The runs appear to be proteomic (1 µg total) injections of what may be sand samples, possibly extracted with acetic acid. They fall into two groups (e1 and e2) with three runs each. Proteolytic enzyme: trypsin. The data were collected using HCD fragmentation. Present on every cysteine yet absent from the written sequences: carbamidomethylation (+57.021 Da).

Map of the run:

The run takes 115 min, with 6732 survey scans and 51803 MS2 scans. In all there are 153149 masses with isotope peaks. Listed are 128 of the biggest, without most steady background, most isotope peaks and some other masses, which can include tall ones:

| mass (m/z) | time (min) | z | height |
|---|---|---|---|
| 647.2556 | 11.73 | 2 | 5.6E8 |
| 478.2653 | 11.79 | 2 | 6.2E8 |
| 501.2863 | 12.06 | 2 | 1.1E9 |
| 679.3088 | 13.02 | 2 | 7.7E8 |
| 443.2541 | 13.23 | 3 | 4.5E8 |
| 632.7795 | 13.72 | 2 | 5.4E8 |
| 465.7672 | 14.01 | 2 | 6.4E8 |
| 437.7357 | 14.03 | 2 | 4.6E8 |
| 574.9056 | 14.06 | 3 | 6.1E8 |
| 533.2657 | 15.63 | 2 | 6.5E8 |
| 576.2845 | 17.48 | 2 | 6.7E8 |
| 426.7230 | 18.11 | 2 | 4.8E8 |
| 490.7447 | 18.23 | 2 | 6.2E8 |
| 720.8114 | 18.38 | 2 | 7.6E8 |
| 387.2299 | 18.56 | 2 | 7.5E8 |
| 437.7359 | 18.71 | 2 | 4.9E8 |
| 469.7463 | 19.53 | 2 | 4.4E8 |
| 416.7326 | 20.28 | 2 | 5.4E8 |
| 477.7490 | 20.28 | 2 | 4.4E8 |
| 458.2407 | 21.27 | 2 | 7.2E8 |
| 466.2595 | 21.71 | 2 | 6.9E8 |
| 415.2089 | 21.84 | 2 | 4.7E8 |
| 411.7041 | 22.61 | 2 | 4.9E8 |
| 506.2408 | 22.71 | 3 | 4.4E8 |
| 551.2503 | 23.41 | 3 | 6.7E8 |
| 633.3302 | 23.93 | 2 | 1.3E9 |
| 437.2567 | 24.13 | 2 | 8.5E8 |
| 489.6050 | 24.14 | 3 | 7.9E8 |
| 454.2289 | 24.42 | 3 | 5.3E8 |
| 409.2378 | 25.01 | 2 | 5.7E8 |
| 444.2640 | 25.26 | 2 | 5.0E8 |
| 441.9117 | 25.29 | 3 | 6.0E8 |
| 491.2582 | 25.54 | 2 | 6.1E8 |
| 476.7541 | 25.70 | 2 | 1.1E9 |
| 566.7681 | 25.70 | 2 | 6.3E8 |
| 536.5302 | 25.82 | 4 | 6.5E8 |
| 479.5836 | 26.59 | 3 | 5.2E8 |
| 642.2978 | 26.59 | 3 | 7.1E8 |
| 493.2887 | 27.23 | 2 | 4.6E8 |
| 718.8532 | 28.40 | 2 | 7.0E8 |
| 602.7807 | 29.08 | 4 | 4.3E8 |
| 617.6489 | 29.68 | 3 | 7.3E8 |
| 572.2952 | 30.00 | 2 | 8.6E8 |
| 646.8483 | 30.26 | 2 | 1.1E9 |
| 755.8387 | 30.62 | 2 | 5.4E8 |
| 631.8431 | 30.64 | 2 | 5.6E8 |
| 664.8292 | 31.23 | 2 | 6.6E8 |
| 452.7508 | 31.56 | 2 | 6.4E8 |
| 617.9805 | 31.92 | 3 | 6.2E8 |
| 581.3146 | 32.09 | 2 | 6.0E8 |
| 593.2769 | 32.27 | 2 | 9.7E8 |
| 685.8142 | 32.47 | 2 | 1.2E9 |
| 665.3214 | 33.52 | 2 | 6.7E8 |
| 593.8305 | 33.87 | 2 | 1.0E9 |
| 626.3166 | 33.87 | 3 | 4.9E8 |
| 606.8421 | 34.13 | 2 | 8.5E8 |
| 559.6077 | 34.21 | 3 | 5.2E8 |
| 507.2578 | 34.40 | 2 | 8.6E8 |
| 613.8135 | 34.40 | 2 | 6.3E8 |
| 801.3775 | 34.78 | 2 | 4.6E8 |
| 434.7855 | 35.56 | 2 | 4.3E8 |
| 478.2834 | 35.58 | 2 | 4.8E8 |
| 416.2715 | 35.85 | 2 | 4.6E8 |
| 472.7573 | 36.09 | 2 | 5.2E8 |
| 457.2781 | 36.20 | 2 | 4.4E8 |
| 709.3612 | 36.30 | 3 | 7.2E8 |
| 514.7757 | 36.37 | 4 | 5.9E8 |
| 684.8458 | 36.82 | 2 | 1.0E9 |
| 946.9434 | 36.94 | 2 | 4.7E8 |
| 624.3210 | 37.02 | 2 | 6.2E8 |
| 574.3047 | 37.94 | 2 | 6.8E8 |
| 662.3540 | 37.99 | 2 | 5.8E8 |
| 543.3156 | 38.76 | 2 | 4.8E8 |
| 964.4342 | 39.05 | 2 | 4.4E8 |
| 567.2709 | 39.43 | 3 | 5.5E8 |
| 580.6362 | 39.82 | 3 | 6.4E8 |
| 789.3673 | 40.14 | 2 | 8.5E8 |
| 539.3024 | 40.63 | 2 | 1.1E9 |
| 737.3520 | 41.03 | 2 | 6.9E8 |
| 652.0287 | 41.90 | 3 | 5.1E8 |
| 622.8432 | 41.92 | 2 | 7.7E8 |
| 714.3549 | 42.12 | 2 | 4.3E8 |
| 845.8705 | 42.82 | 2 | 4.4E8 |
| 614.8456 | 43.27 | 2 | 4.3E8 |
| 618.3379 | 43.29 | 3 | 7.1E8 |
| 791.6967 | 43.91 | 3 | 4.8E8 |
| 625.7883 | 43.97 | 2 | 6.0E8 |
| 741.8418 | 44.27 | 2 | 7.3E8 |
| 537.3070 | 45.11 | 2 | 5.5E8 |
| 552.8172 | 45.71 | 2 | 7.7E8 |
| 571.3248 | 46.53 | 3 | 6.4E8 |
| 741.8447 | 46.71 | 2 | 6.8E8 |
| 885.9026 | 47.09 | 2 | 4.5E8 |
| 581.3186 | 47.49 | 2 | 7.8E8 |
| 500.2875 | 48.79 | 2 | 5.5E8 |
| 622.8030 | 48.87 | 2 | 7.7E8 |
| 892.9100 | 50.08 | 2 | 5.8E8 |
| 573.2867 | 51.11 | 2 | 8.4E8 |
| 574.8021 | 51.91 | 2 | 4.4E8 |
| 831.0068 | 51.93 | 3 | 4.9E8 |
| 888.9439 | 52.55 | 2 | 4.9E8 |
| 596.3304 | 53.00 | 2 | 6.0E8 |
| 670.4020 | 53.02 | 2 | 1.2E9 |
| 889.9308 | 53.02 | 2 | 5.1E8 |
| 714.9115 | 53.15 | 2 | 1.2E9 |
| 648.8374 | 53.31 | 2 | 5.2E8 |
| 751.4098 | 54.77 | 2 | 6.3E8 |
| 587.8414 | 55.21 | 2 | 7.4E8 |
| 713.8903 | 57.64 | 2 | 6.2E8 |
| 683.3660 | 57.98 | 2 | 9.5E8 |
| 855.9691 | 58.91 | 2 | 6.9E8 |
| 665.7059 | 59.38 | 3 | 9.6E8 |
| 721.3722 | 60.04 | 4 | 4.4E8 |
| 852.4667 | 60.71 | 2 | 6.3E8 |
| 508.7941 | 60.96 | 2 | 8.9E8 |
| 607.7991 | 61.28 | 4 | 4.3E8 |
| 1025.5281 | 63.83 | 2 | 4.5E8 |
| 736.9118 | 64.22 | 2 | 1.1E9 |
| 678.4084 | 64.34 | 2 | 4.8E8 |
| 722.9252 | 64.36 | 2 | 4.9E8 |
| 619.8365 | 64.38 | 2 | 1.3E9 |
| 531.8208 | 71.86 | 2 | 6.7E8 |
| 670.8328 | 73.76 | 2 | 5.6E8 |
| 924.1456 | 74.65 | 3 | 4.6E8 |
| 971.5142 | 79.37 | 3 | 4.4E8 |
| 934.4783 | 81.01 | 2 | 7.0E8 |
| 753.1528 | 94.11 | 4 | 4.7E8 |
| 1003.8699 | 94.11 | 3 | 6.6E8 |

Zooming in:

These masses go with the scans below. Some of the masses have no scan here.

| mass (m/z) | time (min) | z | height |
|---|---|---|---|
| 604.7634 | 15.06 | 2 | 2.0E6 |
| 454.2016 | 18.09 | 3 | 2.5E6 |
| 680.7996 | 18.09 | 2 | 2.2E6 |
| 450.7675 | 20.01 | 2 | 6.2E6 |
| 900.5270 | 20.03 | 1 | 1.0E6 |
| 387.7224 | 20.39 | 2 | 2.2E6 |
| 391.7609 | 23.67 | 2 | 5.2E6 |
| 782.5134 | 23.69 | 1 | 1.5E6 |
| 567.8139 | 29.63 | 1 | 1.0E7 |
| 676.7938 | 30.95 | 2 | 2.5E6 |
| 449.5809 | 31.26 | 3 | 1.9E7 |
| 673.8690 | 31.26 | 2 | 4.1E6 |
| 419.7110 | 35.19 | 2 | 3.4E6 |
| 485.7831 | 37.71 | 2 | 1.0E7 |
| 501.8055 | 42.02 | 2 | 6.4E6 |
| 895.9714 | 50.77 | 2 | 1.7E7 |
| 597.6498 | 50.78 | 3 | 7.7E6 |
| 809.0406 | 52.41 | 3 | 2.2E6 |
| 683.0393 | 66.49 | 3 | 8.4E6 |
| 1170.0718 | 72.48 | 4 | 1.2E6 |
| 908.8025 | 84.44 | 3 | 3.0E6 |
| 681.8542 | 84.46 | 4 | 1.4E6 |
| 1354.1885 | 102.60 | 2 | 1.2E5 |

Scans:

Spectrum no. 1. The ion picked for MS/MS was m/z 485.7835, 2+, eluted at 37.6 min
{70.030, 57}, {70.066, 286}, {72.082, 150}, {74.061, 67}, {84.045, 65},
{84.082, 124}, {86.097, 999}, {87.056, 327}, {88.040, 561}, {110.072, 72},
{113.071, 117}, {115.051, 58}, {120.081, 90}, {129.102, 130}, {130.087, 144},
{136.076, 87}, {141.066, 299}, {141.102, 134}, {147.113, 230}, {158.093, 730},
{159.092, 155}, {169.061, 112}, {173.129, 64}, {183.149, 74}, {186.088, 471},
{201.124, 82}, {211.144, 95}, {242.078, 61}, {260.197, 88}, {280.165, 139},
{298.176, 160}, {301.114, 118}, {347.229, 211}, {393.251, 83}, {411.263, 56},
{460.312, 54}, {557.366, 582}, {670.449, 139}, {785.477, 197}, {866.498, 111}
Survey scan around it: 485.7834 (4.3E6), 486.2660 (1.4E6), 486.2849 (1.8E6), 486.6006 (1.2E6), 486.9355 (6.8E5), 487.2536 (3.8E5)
Interpreted peaks:
y1	147.113
y2	260.197
y3	347.229
y4	460.312
y5	557.366
y6	670.449
y7	785.477
b2	186.088
b3	301.114
y1-H2O	129.102
y1-NH3	130.087
b2-NH3	169.061
a1	87.056
a2	158.093
internal-LS-CO	173.129
internal-LP-CO	183.149
internal-LS	201.124
internal-LP	211.144
internal-PLS-H2O	280.165
internal-PLS	298.176
internal-LPLS	411.263
immonium P	70.066
immonium K-NH3	84.082
immonium L/I	86.097
immonium D	88.040
Putative IDs:
* NADLPLSIK, 99%

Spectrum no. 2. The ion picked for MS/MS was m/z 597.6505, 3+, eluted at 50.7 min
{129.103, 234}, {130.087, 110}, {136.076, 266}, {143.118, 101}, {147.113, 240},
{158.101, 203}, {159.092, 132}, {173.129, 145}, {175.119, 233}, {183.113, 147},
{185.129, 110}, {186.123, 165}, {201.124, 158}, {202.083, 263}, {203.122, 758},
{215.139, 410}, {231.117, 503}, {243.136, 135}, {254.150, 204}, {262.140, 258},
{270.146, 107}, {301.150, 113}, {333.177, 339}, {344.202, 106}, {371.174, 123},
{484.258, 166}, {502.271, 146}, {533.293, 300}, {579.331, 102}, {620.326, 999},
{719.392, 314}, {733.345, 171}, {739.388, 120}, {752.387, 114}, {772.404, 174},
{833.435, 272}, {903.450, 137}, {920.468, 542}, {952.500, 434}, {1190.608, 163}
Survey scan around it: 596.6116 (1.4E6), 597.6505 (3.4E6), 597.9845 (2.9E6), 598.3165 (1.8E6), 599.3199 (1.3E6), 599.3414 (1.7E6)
Interpreted peaks:
y1	147.113
y2	262.140
y3	333.177
y5	533.293
y6	620.326
y7	719.392
y8	833.435
y9	920.468
y13	1190.608
b2	231.117
b3	344.202
b5	502.271
b9	772.404
y1-H2O	129.103
y1-NH3	130.087
y9-NH3	903.450
b5-H2O	484.258
a2	203.122
internal-LS-CO	173.129
internal-LS-H2O	183.113
internal-LA	185.129
internal-LS	201.124
internal-SN	202.083
internal-VSN	301.150
Putative IDs:
* MVLSAVGGGVSNVSSLADK, 99%

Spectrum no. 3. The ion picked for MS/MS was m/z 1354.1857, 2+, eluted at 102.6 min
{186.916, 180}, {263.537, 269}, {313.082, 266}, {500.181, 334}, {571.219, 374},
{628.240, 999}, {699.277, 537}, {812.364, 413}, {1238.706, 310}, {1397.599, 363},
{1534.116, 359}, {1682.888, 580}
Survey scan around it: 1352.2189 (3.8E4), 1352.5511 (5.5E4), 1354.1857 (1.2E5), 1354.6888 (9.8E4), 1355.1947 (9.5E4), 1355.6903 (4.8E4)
Interpreted peaks:
b4	500.181
b5	571.219
b6	628.240
b7	699.277
b8	812.364
Putative IDs:
* (-17.03)-QMEQAGAILTTSEATILGLVGGSDHPK, 60%

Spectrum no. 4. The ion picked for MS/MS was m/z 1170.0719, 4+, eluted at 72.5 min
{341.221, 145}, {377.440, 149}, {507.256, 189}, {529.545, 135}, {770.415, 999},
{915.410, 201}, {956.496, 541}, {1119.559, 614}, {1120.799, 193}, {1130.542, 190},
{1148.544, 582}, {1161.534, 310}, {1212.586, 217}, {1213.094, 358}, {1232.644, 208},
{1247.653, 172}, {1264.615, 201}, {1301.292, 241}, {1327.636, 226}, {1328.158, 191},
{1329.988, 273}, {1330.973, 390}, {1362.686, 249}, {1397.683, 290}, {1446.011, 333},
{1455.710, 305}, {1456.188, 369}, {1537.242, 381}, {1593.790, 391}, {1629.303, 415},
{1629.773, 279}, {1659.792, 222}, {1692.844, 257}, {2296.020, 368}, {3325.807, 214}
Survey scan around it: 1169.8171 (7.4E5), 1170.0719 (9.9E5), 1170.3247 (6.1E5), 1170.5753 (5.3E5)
Interpreted peaks:
y6	770.415
y7	956.496
y8	1119.559
y9	1232.644
y18^2	1148.544
y19^2	1212.586
y23^2	1397.683
y28^2	1692.844
b4	341.221
y19^2 M+1	1213.094
Putative IDs:
* ALGVSNFSCNQLQALYDAAEVKPANQQVECHIYWPQQELR with an M+2 precursor, 45%
* ALGVSNFSCNQLQALYDAAEVKPAN(+0.98)QQVECHIYWPQQELR with an M+1 precursor, 5%
Deamidation and a 13C precursor both add about 1 Da.

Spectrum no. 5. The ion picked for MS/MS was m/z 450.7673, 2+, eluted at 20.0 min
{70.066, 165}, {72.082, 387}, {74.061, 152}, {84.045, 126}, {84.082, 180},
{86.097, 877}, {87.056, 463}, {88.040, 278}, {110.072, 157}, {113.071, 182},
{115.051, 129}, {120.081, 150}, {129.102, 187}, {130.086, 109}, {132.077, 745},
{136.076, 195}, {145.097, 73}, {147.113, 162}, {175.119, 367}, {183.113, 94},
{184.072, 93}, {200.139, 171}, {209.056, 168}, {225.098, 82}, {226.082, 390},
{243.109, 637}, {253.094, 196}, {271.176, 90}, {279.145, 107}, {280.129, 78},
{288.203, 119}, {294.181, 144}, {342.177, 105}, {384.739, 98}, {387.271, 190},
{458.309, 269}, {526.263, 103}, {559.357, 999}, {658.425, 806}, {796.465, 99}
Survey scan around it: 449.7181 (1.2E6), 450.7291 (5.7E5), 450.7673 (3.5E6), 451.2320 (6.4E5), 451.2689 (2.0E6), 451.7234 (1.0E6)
Interpreted peaks:
y1	175.119
y2	288.203
y3	387.271
y4	458.309
y5	559.357
y6	658.425
b2	243.109
b3	342.177
y2-NH3	271.176
y7-H2O^2	384.739
b2-H2O	225.098
b2-NH3	226.082
a1	87.056
immonium V	72.082
immonium T	74.061
immonium Q-NH3	84.045
immonium L/I	86.097
Putative IDs:
* NQVTAVIR, 99%

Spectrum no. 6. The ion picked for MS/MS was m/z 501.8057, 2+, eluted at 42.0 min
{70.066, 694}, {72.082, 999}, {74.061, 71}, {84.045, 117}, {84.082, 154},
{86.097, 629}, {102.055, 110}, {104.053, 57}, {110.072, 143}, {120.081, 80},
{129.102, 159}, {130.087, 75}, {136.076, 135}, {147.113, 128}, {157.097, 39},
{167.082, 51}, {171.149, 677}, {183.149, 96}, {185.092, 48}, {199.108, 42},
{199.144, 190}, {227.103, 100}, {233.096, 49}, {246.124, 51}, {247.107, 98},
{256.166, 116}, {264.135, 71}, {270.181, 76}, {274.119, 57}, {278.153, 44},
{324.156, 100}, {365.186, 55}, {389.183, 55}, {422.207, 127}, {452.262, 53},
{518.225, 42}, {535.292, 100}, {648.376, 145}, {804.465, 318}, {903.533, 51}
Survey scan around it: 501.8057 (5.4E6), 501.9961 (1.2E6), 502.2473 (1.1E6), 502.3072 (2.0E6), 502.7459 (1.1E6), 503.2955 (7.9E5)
Interpreted peaks:
y1	147.113
y2	278.153
y3	365.186
y4	422.207
y5	535.292
y6	648.376
y8	804.465
y9	903.533
b2	199.144
b3	256.166
y1-H2O	129.102
y1-NH3	130.087
a2	171.149
internal-VG	157.097
internal-GVL	270.181
internal-LGSM	389.183
immonium V	72.082
immonium K-NH3	84.082
immonium L/I	86.097
immonium M	104.053
Putative IDs:
* VVGVLLGSMK, 99%

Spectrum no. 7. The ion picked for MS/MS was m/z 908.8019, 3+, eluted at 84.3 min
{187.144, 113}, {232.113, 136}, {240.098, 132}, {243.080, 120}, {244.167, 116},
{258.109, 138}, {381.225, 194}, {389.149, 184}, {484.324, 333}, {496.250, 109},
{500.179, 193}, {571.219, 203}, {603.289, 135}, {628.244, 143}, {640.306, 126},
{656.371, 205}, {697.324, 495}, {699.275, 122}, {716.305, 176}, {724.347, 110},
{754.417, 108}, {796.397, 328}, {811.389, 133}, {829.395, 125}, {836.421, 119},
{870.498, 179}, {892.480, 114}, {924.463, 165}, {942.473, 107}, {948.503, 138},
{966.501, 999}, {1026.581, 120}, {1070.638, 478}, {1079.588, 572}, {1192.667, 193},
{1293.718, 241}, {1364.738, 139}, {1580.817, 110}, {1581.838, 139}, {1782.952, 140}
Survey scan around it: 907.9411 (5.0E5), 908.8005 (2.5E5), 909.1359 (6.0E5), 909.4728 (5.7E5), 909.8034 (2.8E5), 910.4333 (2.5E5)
Interpreted peaks:
y2	244.167
y3	381.225
y4	496.250
y6	640.306
y7	697.324
y8	796.397
y10	966.501
y11	1079.588
y12	1192.667
y13	1293.718
y14	1364.738
y16	1580.817
y18	1782.952
y19^2	948.503
b3	389.149
b7	716.305
b8	829.395
b9	942.473
b2-NH3	243.080
b4-NH3	500.179
b5-NH3	571.219
b6-NH3	628.244
b7-NH3	699.275
b8-H2O	811.389
b9-H2O	924.463
a2	232.113
internal-EQ-H2O	240.098
internal-EQ	258.109
Putative IDs:
* QMEQAGAILTTSEATILGLVGGSDHPK, 99%

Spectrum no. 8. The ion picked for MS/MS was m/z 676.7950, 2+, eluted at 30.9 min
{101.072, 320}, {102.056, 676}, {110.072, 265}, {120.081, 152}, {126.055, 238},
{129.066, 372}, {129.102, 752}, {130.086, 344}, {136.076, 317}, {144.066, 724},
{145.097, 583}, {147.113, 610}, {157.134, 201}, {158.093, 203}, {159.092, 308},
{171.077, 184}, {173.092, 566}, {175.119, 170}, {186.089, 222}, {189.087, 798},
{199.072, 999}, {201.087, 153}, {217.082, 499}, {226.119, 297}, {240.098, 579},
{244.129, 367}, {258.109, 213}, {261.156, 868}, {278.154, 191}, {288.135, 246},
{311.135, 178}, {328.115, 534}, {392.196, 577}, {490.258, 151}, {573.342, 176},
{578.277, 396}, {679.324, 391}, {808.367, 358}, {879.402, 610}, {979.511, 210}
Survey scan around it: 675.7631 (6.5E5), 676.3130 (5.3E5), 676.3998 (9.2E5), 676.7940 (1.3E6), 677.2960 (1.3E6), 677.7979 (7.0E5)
Interpreted peaks:
y1	147.113
y2	261.156
y3	392.196
y4	578.277
y5	679.324
y6	808.367
y7	879.402
b2	217.082
y1-H2O	129.102
y1-NH3	130.086
y2-NH3	244.129
b2-H2O	199.072
b3-H2O	328.115
a2	189.087
internal-AE-CO	173.092
internal-AE	201.087
internal-EQ-H2O	240.098
internal-EQ	258.109
internal-TW	288.135
immonium Q	101.072
immonium E	102.056
immonium W	159.092
Putative IDs:
* DTEQAETWMNK, 99%

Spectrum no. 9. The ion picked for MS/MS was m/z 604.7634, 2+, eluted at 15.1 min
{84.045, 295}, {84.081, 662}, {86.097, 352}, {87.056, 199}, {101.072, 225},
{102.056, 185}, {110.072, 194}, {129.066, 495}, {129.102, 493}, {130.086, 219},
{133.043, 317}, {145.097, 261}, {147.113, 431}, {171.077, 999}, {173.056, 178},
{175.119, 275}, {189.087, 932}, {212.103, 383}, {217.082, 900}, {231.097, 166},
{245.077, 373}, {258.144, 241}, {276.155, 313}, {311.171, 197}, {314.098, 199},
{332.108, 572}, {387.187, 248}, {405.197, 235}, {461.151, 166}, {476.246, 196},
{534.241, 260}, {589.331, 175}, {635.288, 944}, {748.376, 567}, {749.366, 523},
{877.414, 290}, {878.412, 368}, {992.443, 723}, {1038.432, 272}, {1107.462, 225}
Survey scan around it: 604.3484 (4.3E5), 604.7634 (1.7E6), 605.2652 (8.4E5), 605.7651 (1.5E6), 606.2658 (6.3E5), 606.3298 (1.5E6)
Interpreted peaks:
y1	147.113
y2	276.155
y3	405.197
y4	534.241
y5	635.288
y6	748.376
y7	877.414
y8	992.443
y9	1107.462
b2	217.082
b3	332.108
b4	461.151
y1-H2O	129.102
y1-NH3	130.086
y2-H2O	258.144
y3-H2O	387.187
b3-H2O	314.098
a2	189.087
internal-TE	231.097
internal-DE	245.077
immonium E-H2O	84.045
immonium K-NH3	84.081
immonium L/I	86.097
immonium E	102.056
Putative IDs:
* TDDELTEEEK, 99%
Looks chimeric with: ATCECITEAR (2+), giving y1 175.119, y4 476.246, y5 589.331, y6 749.366, y8 1038.432

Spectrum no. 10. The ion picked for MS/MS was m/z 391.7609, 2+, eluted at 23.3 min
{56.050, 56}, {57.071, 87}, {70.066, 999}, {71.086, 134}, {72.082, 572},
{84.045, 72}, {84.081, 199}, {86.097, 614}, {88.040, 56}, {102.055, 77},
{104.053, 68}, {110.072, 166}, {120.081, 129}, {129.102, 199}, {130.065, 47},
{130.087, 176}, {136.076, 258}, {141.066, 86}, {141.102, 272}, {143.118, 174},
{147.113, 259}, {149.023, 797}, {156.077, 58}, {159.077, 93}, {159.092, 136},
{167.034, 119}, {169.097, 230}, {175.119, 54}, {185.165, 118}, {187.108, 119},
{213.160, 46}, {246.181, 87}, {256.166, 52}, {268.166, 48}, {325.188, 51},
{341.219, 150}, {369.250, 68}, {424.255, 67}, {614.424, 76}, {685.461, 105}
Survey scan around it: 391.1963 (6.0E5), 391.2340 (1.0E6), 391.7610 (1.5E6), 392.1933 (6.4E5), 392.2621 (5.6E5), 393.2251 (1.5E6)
Interpreted peaks:
y1	147.113
y2	246.181
y6	614.424
y7	685.461
b2	169.097
b3	268.166
b4	325.188
b5	424.255
y1-H2O	129.102
y1-NH3	130.087
a2	141.102
internal-VL-CO	185.165
internal-VL	213.160
internal-VGV	256.166
internal-VGVL	369.250
immonium P	70.066
immonium V	72.082
immonium K-NH3	84.081
immonium L/I	86.097
Putative IDs:
* PAVGVLVK, 99%

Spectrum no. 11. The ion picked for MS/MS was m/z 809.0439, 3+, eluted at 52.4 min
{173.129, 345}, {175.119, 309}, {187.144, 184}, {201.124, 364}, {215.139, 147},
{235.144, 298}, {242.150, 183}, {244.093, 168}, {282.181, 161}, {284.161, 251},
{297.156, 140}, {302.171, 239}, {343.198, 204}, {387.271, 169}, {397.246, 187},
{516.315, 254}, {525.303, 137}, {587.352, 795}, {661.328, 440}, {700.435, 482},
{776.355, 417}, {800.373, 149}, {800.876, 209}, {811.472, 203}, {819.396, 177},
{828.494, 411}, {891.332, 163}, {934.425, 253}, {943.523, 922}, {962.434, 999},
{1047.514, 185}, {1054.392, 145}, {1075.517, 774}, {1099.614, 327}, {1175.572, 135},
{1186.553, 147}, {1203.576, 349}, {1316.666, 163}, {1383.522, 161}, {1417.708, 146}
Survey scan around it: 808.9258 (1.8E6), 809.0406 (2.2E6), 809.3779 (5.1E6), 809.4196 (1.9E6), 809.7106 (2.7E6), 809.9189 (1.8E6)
Interpreted peaks:
y1	175.119
y3	387.271
y4	516.315
y5	587.352
y6	700.435
y7	828.494
y8	943.523
y10	1099.614
b7	891.332
b8	1054.392
b12	1383.522
y7-NH3	811.472
a2	235.144
Putative IDs:
* YVDCHTDYSGQGVDQLAEVIR, 99%
Looks chimeric with: TVTLQIWDTAGQER (2+), giving b2 201.124, b3 302.171, y6 661.328, y7 776.355, y8 962.434, y9 1075.517, y10 1203.576, y11 1316.666, y12 1417.708

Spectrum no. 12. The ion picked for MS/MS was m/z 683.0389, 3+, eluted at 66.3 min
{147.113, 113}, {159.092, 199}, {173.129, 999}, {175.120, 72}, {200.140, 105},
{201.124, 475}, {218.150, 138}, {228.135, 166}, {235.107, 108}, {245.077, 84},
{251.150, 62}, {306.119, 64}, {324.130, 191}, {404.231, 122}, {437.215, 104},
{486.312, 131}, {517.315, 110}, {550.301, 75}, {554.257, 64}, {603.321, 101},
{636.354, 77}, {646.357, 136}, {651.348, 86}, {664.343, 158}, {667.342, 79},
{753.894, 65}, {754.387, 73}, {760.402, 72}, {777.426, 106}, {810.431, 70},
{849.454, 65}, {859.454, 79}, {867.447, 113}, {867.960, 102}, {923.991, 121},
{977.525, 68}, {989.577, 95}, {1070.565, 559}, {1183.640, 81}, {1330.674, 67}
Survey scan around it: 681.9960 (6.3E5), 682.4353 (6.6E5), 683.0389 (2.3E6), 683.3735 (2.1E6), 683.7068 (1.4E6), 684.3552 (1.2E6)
Interpreted peaks:
y1	147.113
y2	218.150
y3	404.231
y4	517.315
y5	646.357
y7	859.454
y9	1070.565
y10	1183.640
y13^2	753.894
y14^2	810.431
y15^2	867.447
y16^2	923.991
b2	201.124
b9	977.525
y2-H2O	200.140
a2	173.129
internal-LN	228.135
internal-HL	251.150
internal-GEH-H2O	306.119
internal-GEH	324.130
internal-LGEH	437.215
internal-PNNVE	554.257
internal-PNNVEL	667.342
immonium W	159.092
Putative IDs:
* SLLNLGEHLPNNVELWAK, 99%

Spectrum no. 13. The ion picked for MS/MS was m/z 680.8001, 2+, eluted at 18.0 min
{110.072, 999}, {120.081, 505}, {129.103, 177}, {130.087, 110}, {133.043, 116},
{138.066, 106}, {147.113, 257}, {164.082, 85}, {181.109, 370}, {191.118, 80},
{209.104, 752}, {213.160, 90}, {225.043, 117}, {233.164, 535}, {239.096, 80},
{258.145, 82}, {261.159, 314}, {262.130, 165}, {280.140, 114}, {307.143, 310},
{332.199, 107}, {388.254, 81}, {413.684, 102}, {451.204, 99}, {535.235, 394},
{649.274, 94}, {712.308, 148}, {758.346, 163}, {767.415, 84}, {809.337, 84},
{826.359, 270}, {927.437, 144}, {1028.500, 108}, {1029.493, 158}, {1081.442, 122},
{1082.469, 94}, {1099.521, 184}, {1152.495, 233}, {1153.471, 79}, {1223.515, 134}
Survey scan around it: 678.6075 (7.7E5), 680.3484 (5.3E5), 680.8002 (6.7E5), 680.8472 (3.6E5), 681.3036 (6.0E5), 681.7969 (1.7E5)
Interpreted peaks:
y1	147.113
y2	307.143
y4	535.235
y5	649.274
y9	1081.442
y10	1152.495
y11	1223.515
b2	209.104
b3	280.140
b5	451.204
b7	712.308
b8	826.359
b8^2	413.684
y1-H2O	129.103
y1-NH3	130.087
b3-H2O	262.130
b8-NH3	809.337
a2	181.109
immonium H	110.072
immonium F	120.081
immonium C(cam)	133.043
Putative IDs:
* HAAGNFNNPMCK, 99%

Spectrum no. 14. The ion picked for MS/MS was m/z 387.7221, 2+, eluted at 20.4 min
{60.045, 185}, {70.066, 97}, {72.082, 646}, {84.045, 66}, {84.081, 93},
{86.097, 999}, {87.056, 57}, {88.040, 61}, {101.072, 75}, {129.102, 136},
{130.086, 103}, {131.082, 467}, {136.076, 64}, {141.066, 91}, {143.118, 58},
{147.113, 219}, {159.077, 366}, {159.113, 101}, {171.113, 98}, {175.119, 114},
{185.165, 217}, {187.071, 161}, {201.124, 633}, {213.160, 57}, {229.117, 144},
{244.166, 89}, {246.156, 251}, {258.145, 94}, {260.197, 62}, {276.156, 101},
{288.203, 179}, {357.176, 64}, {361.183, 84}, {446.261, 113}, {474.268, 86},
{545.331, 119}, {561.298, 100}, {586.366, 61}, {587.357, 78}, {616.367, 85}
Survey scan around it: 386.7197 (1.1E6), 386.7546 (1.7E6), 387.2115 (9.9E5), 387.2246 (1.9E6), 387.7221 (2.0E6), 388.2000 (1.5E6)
Interpreted peaks:
y1	147.113
y2	260.197
y5	616.367
b2	159.077
y1-H2O	129.102
y1-NH3	130.086
b2-H2O	141.066
a1	60.045
a2	131.082
internal-QDL	357.176
immonium Q-NH3	84.045
immonium K-NH3	84.081
immonium L/I	86.097
immonium D	88.040
immonium Q	101.072
Putative IDs:
* SAQDLLK, 40%

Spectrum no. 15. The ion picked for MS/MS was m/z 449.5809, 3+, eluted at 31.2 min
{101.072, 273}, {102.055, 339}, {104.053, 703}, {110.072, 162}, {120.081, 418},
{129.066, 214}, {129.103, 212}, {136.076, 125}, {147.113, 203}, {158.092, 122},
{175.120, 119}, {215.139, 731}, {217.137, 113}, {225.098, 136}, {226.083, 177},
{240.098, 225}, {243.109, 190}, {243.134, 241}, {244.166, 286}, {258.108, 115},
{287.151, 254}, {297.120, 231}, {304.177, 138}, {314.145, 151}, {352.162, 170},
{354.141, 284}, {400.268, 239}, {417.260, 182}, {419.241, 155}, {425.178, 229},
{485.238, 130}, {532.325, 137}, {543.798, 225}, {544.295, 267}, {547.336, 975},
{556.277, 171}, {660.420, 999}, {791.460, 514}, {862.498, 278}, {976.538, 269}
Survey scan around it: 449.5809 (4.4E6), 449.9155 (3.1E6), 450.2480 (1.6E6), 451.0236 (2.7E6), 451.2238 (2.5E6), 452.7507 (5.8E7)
Interpreted peaks:
y1	147.113
y2	244.166
y3	400.268
y4	547.336
y5	660.420
y6	791.460
y7	862.498
y8	976.538
b2	243.134
b4	485.238
b5	556.277
y1-H2O	129.103
y9-NH3^2	544.295
a2	215.139
internal-EQ-H2O	240.098
internal-QN	243.109
internal-EQ	258.108
internal-FR	304.177
internal-QNA	314.145
internal-LFR	417.260
immonium Q	101.072
immonium E	102.055
immonium M	104.053
immonium F	120.081
Putative IDs:
* LEQNAMLFRPK, 99%

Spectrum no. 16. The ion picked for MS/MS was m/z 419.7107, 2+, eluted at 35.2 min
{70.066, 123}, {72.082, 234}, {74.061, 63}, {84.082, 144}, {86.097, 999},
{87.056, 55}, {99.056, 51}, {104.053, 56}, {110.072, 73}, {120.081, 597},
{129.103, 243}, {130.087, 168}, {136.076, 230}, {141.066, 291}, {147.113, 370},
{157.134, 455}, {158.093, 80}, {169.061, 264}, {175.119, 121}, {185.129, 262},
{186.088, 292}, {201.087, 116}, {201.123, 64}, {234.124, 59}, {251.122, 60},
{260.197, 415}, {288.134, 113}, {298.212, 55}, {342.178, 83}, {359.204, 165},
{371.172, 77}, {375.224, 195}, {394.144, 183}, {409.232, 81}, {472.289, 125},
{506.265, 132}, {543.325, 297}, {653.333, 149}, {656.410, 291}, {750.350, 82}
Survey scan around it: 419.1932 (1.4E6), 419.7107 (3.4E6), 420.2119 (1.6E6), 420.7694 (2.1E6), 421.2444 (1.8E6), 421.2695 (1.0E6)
Interpreted peaks:
y1	147.113
y2	260.197
y3	375.224
y4	506.265
y5	653.333
b2	186.088
y1-H2O	129.103
y1-NH3	130.087
y6-NH3	750.350
b2-NH3	169.061
a2	158.093
internal-FMD	394.144
immonium K-NH3	84.082
immonium L/I	86.097
immonium N	87.056
immonium M	104.053
immonium F	120.081
Putative IDs:
* ANFMDLK, 99%

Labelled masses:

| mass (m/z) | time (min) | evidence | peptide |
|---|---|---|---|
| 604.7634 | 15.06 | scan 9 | TDDELTEEEK |
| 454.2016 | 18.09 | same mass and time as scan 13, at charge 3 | HAAGNFNNPMCK |
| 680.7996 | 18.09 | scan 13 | HAAGNFNNPMCK |
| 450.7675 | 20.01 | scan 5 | NQVTAVIR |
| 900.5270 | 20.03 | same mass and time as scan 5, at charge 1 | NQVTAVIR |
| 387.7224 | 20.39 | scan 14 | SAQDLLK (only a guess) |
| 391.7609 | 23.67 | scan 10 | PAVGVLVK |
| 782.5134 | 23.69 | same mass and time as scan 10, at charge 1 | PAVGVLVK |
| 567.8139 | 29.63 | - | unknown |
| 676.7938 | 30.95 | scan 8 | DTEQAETWMNK |
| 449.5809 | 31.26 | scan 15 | LEQNAMLFRPK |
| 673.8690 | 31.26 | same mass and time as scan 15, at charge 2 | LEQNAMLFRPK |
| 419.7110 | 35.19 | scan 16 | ANFMDLK |
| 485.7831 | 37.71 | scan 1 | NADLPLSIK |
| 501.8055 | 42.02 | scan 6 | VVGVLLGSMK |
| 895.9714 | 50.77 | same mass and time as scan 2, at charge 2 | MVLSAVGGGVSNVSSLADK |
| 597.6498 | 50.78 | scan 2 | MVLSAVGGGVSNVSSLADK |
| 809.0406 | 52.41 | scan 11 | YVDCHTDYSGQGVDQLAEVIR |
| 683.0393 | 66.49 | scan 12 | SLLNLGEHLPNNVELWAK |
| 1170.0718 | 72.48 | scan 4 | ALGVSNFSCNQLQALYDAAEVKPANQQVECHIYWPQQELR with an M+2 precursor (only a guess) |
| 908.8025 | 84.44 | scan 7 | QMEQAGAILTTSEATILGLVGGSDHPK |
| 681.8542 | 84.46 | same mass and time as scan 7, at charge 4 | QMEQAGAILTTSEATILGLVGGSDHPK |
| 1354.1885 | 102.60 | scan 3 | (-17.03)-QMEQAGAILTTSEATILGLVGGSDHPK (uncertain) |